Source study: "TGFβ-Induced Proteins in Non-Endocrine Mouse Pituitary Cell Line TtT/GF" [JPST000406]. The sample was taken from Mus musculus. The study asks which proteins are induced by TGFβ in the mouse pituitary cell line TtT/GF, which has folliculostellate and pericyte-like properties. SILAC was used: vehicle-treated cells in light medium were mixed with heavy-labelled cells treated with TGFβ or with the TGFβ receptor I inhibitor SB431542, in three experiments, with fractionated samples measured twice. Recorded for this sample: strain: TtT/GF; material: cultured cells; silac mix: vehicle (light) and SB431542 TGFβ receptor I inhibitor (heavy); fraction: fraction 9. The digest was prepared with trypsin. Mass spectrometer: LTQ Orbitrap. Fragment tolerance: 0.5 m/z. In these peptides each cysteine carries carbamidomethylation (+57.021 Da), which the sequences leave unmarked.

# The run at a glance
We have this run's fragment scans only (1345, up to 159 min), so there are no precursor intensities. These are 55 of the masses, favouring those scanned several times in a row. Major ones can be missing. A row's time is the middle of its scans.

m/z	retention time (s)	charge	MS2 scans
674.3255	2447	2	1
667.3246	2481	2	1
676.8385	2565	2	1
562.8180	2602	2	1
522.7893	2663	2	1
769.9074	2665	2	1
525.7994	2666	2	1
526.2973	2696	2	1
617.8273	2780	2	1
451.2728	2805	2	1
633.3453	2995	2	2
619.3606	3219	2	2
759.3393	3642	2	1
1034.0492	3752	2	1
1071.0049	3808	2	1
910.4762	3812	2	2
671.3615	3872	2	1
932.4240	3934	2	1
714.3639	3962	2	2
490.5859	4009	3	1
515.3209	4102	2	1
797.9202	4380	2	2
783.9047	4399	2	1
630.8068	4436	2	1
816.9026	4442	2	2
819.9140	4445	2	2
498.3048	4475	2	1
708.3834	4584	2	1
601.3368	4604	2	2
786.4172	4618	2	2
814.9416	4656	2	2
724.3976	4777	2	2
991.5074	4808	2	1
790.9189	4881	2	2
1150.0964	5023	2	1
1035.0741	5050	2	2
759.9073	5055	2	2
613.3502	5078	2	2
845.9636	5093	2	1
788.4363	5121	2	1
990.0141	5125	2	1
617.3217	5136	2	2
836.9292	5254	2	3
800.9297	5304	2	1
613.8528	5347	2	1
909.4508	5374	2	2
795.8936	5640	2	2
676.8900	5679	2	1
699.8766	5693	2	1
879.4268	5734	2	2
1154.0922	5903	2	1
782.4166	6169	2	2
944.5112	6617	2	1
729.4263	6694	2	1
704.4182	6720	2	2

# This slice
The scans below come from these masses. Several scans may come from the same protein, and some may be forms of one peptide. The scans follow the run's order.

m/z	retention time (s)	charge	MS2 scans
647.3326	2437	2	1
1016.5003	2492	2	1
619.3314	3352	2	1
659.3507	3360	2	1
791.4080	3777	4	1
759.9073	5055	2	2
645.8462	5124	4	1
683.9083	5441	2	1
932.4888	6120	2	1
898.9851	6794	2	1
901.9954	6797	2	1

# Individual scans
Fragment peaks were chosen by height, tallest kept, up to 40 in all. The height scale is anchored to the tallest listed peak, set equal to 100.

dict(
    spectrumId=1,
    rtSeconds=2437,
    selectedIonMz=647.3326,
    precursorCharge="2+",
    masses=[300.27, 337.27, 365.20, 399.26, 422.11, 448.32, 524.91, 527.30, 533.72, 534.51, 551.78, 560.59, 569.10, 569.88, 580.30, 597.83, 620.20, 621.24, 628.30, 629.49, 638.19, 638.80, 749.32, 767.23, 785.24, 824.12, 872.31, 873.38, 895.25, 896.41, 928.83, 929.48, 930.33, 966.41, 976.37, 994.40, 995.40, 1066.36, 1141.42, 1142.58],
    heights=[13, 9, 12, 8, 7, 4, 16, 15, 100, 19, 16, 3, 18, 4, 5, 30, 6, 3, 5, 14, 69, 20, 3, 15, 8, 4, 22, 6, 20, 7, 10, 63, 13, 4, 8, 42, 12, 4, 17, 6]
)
Fragment annotation:
y_2 +FK(+6.02)	300.27
y_3 +V	399.26
y_5 +GA	527.30
y_7 +EE	785.24
y_8 +S	872.31
y_9 +G	929.48
y_10 +H	1066.36
y_10 2+	533.72
y_11 2+ +A	569.10
y_12 2+ +G	597.83
b_4	365.20
b_5 +G	422.11
b_8 +SEE	767.23
b_9 +G	824.12
b_10 +A	895.25
b_10 2+	448.32
b_11 +V	994.40
b_12 +F	1141.42
y_10-H2O 2+	524.91
b_7-H2O	620.20
b_8-H2O	749.32
b_11-H2O	976.37
a_4	337.27
a_11	966.41
b_7-H2O isotope	621.24
y_8 isotope	873.38
b_10 isotope	896.41
y_9 isotope	930.33
b_11 isotope	995.40
b_12 isotope	1142.58
Peptide: VGAHGSEEGAVFK(+6.02)
Match probability: 99%

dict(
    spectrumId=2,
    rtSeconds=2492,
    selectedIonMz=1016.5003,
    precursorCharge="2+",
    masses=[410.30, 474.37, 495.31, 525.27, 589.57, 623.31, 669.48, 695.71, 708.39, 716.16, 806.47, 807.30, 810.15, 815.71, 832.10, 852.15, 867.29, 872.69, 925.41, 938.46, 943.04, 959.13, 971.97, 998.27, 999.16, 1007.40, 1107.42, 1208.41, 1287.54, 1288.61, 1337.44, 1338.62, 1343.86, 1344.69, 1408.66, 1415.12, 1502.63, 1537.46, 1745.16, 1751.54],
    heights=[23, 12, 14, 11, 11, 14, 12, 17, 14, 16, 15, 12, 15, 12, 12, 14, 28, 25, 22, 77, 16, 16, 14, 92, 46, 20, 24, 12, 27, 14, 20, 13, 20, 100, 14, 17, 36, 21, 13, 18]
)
Fragment annotation:
y_4	495.31
y_8	925.41
y_11 +PQH	1287.54
y_12 +G	1344.69
y_13 2+ +A	708.39
y_14 +S	1502.63
y_15 2+ +Q	815.71
y_17 2+ +GG	872.69
y_18 2+ +M	938.46
b_12	1107.42
b_13 +T	1208.41
b_14 +E	1337.44
b_14 2+	669.48
b_15 +A	1408.66
b_16 +E	1537.46
b_18 +TI	1751.54
precursor-H2O 2+	1007.40
y_11 isotope	1288.61
b_14 isotope	1338.62
Peptide: GVMGGQSAGPQHTEAETIQK(+6.02)
Match probability: 99%

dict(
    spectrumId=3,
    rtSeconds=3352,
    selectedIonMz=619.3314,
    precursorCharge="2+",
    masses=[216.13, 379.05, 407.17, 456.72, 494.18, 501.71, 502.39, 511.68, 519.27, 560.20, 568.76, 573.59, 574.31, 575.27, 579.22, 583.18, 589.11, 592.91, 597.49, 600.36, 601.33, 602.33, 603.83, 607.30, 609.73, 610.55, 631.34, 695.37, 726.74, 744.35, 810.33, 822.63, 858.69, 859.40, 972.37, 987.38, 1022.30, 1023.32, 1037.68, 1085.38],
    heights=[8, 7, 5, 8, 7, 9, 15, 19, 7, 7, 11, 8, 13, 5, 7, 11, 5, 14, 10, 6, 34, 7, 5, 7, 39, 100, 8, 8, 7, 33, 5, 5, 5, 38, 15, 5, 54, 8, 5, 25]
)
Fragment annotation:
y_4	502.39
y_5 +E	631.34
y_6 +I	744.35
y_7 +D	859.40
y_8 +Y	1022.30
y_8 2+	511.68
y_9 2+ +N	568.76
b_2 +TN	216.13
b_3 +Y	379.05
b_4 +D	494.18
b_5 +I	607.30
b_8 +EHV	972.37
b_9 +I	1085.38
b_5-H2O	589.11
a_5	579.22
precursor-H2O 2+	610.55
y_8 isotope	1023.32
Peptide: TNYDIEHVIK(+6.02)
Match probability: 99%

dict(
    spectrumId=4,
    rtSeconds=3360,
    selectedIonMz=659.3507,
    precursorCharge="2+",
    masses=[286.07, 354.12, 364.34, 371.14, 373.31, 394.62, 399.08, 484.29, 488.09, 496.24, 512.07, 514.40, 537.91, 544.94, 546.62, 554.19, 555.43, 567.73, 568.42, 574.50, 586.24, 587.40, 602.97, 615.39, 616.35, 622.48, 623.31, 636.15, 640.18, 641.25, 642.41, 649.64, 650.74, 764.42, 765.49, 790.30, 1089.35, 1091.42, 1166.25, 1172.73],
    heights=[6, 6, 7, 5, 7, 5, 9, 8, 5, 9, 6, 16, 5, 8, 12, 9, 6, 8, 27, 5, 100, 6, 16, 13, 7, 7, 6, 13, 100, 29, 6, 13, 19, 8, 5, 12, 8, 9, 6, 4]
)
Fragment annotation:
y_5	554.19
y_7 +HV	790.30
y_9 +DW	1091.42
y_9 2+	546.62
y_10 2+ +L	602.97
b_6	764.42
y_6-NH3	636.15
Peptide: ILDWHVANTDK(+6.02)
Match probability: 45%

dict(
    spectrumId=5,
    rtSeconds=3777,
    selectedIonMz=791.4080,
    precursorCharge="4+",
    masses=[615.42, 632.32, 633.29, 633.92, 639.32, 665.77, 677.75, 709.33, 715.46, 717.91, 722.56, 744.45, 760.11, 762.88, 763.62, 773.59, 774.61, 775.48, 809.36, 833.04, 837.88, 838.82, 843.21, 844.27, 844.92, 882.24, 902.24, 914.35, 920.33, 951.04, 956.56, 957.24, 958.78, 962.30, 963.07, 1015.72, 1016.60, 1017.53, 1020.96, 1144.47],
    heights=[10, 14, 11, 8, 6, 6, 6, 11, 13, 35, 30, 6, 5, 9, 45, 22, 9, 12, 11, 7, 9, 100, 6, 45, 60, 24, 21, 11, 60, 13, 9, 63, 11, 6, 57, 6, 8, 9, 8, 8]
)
Fragment annotation:
y_8	775.48
y_17 2+	844.92
y_18 2+ +N	902.24
y_19 2+ +L	958.78
y_20 3+ +D	677.75
y_21 3+ +L	715.46
y_22 3+ +S	744.45
y_23 2+ +G	1144.47
y_23 3+	763.62
y_27 3+	920.33
y_28 3+ +Q	963.07
y_29 3+ +Y	1017.53
b_5	632.32
y_16 2+ or b_15 2+	809.36
y_26 3+ or b_25 3+	882.24
Peptide: IYQNIQDGSLDLNAAESGVQHK(+6.02)PSAPQGGR(+6.02)
Match probability: 99%

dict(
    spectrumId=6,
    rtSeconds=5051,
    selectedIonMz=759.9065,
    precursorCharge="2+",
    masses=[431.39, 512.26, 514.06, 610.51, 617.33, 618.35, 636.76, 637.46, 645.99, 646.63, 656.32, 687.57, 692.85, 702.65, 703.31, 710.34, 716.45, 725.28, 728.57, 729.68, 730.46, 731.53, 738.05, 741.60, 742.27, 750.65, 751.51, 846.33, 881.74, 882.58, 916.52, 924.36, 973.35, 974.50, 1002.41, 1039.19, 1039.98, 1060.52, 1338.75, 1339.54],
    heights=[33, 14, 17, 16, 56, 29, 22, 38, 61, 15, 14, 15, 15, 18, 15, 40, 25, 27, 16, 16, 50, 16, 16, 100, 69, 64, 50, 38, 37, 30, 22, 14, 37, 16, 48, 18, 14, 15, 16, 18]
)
Fragment annotation:
y_3 +LHR(+6.02)	431.39
y_5 +SV	617.33
y_6 +L	730.46
y_7 +W	916.52
y_8 +G	973.35
y_9 +S	1060.52
y_11 2+ +ET	645.99
y_12 2+ +D	703.31
b_12	1338.75
y_4-H2O	512.26
precursor-H2O 2+	750.65
y_5 isotope	618.35
y_6 isotope	731.53
y_8 isotope	974.50
Peptide: LDETSGWLSVLHR(+6.02)
Match probability: 99%

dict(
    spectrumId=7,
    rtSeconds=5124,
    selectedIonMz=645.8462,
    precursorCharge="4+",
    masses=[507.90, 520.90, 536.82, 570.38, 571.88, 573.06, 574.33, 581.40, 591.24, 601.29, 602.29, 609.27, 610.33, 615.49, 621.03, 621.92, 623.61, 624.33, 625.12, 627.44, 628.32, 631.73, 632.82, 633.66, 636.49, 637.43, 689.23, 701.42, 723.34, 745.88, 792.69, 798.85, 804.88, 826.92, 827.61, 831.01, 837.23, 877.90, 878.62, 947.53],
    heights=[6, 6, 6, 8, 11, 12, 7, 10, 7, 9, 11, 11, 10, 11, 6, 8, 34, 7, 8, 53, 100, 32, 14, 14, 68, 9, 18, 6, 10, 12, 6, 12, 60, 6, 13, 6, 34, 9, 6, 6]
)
Fragment annotation:
y_9 2+	507.90
y_11 2+ +TF	631.73
y_12 2+ +D	689.23
y_13 2+ +L	745.88
y_14 2+ +Y	827.61
y_15 2+ +T	877.90
y_20 3+	804.88
y_21 3+ +P	837.23
b_10 2+	602.29
b_16 3+	628.32
y_5-H2O or y_10 2+	581.40
Peptide: APDELHYTYLDTFGR(+6.02)PVIVAYK(+6.02)
Match probability: 99%

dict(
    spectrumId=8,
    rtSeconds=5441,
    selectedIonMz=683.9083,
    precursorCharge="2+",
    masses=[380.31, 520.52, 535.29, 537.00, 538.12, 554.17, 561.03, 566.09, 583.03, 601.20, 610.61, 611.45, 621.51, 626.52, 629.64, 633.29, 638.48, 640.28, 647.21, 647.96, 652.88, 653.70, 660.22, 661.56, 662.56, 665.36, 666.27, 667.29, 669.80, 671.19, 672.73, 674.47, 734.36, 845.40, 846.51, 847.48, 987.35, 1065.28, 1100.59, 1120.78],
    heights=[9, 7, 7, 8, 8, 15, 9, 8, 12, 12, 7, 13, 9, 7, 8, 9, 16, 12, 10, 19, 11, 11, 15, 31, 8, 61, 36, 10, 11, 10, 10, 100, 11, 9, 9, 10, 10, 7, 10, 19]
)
Fragment annotation:
y_3 +INK(+6.02)	380.31
y_5 +QI	621.51
y_6 +I	734.36
y_7 +I	847.48
y_10 +TGD	1120.78
y_10 2+	561.03
y_11 2+ +V	610.61
b_6	633.29
b_9 +IQI	987.35
b_10 +I	1100.59
precursor-H2O 2+	674.47
Peptide: FVTGDIIQIINK(+6.02)
Match probability: 99%

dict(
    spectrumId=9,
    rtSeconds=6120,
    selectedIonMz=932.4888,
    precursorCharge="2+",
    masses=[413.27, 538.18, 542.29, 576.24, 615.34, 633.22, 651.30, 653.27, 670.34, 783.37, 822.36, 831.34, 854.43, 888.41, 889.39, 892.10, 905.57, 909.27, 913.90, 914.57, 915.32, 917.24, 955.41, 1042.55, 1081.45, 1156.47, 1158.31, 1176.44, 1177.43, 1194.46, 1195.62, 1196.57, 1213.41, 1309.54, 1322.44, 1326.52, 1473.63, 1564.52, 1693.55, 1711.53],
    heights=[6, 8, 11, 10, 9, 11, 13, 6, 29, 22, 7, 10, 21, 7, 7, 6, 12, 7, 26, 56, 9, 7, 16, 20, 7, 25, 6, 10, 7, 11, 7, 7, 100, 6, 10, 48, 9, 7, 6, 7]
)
Fragment annotation:
y_3 +LFK(+6.02)	413.27
y_4 +E	542.29
y_5 +Q	670.34
y_6 +I	783.37
y_7 +A	854.43
y_8 +T	955.41
y_9 +S	1042.55
y_10 +N	1156.47
y_11 +G	1213.41
y_12 +I	1326.52
y_13 +F	1473.63
y_15 2+ +ST	831.34
b_5	538.18
b_6 +I	651.30
b_8 +GN	822.36
b_9 +S	909.27
b_11 +TA	1081.45
b_12 +I	1194.46
b_13 +Q	1322.44
b_15 +EL	1564.52
b_16 +F	1711.53
y_5-NH3	653.27
y_11-NH3	1196.57
y_12-NH3	1309.54
b_6-H2O	633.22
b_12-H2O	1176.44
b_16-H2O	1693.55
Peptide: MASTFIGNSTAIQELFK(+6.02)
Match probability: 99%

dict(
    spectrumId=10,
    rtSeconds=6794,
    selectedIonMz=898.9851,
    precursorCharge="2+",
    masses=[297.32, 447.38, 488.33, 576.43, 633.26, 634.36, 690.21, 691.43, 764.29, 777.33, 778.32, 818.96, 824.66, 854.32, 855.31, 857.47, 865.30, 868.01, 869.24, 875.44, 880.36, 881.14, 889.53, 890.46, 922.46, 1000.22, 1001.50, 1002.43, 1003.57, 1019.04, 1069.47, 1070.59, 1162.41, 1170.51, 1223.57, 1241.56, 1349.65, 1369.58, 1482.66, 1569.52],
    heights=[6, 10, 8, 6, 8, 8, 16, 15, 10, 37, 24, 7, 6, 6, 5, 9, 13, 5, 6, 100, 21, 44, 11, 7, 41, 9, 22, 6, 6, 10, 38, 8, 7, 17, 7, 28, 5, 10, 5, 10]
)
Fragment annotation:
y_4	488.33
y_6 +FE	764.29
y_7 +T	865.30
y_8 +G	922.46
y_9 +F	1069.47
y_10 +T	1170.51
y_11 +A	1241.56
y_12 +Q	1369.58
y_13 +L	1482.66
y_14 +S	1569.52
b_8	875.44
y_11-H2O	1223.57
b_8-H2O	857.47
b_11-H2O	1162.41
y_9 isotope	1070.59
Peptide: VQSLQATFGTFESLLR
Match probability: 99%

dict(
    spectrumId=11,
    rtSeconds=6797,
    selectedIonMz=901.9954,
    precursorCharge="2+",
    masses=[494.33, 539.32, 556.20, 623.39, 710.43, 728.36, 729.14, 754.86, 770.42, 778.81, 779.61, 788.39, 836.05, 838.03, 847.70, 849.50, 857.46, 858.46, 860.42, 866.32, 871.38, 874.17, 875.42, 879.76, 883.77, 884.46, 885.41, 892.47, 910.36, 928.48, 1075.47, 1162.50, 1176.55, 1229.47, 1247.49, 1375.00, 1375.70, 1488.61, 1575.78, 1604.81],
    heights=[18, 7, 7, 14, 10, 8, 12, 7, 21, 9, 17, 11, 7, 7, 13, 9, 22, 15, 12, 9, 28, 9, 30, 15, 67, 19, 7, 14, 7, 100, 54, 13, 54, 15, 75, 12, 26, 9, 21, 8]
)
Compared with scan 10, the neutral mass is about 6.02 Da heavier. The peaks in common include that scan's b_8. Moved by the same mass: that scan's y_4 to 494.33, y_6 to 770.42, y_7 to 871.38, y_8 to 928.48, y_9 to 1075.47.
Fragment annotation:
y_4	494.33
y_5 +E	623.39
y_6 +F	770.42
y_7 +T	871.38
y_8 +G	928.48
y_9 +F	1075.47
y_10 +T	1176.55
y_11 +A	1247.49
y_12 +Q	1375.70
y_14 +SL	1575.78
y_14 2+	788.39
b_5	556.20
b_7 +AT	728.36
b_8 +F	875.42
y_8-H2O	910.36
y_14-H2O 2+	779.61
b_5-NH3	539.32
b_7-H2O	710.43
b_8-H2O	857.46
b_11-H2O	1162.50
b_15-H2O	1604.81
b_8-H2O isotope	858.46
Peptide: VQSLQATFGTFESLLR(+6.02)
Match probability: 99%

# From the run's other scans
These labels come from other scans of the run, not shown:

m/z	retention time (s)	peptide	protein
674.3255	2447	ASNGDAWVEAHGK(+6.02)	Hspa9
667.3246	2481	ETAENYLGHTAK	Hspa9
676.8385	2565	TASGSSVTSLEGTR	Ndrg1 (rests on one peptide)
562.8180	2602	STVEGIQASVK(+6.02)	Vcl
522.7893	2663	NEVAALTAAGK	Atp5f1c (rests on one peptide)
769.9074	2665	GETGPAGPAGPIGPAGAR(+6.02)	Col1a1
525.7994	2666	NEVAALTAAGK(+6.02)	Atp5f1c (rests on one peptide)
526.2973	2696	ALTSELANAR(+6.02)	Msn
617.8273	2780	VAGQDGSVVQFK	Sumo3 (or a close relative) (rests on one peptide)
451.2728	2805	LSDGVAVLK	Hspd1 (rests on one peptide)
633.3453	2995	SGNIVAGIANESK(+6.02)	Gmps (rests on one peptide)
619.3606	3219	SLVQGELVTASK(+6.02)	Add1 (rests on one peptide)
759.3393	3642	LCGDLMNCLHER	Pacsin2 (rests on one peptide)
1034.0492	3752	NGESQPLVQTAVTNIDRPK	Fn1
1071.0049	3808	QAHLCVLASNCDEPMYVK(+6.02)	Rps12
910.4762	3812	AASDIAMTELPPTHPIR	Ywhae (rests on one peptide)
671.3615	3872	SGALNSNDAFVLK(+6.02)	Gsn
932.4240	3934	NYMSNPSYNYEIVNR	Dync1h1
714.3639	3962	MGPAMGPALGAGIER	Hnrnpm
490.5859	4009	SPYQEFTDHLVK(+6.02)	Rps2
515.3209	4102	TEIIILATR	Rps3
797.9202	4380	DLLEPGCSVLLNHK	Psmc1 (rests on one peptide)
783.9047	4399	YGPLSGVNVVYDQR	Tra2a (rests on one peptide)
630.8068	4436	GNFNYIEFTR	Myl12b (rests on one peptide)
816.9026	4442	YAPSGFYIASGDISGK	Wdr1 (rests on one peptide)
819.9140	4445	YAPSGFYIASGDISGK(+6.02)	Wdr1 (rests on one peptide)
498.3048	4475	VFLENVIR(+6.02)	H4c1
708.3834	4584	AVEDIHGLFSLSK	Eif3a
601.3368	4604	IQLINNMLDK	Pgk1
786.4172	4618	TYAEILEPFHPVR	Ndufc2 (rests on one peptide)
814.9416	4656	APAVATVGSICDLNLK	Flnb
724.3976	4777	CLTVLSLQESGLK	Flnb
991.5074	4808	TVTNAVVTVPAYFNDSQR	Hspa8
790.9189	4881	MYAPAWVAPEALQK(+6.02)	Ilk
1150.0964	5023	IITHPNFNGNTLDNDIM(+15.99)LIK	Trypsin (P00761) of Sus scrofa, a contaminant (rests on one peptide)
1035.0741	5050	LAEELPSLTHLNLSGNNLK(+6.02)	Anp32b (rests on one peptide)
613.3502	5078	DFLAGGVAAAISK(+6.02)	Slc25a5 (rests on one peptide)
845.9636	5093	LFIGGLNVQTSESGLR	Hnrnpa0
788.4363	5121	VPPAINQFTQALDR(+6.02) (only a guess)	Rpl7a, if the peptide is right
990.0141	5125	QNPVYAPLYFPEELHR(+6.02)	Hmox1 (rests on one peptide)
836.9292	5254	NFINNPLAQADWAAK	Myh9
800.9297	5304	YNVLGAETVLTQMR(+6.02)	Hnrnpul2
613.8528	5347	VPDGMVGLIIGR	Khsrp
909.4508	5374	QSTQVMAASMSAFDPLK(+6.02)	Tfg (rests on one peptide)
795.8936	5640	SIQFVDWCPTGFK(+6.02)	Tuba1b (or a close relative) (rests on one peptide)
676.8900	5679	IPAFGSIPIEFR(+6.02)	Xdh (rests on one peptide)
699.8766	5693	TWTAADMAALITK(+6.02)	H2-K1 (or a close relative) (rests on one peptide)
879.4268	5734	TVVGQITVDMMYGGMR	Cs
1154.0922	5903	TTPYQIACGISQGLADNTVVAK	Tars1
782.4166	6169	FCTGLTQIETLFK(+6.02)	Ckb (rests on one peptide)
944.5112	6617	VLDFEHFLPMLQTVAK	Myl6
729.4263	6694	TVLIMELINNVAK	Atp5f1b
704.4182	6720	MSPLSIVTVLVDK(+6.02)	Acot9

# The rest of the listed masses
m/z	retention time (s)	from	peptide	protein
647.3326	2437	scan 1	VGAHGSEEGAVFK(+6.02)	Ckap4
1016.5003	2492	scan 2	GVMGGQSAGPQHTEAETIQK(+6.02)	Uso1
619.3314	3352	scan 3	TNYDIEHVIK(+6.02)	Anxa6
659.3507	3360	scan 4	ILDWHVANTDK(+6.02) (only a guess)	Taldo1, if the peptide is right
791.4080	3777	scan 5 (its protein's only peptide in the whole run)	IYQNIQDGSLDLNAAESGVQHK(+6.02)PSAPQGGR(+6.02)	Rab14 (rests on one peptide)
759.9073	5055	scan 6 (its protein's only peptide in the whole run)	LDETSGWLSVLHR(+6.02)	Pcdh7 (rests on one peptide)
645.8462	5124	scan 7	APDELHYTYLDTFGR(+6.02)PVIVAYK(+6.02)	Rpn1
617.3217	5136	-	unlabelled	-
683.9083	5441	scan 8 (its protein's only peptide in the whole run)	FVTGDIIQIINK(+6.02)	Mpp1 (rests on one peptide)
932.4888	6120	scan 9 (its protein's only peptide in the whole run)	MASTFIGNSTAIQELFK(+6.02)	Tubb6 (rests on one peptide)
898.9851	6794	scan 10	VQSLQATFGTFESLLR	Ckap4
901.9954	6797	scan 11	VQSLQATFGTFESLLR(+6.02)	Ckap4

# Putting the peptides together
- Scans 1, 10 and 11: 2 peptides of Cytoskeleton-associated protein 4 (Ckap4, Q8BMK4). These scans cover residues 141-156 and 362-374 of its 575 residues.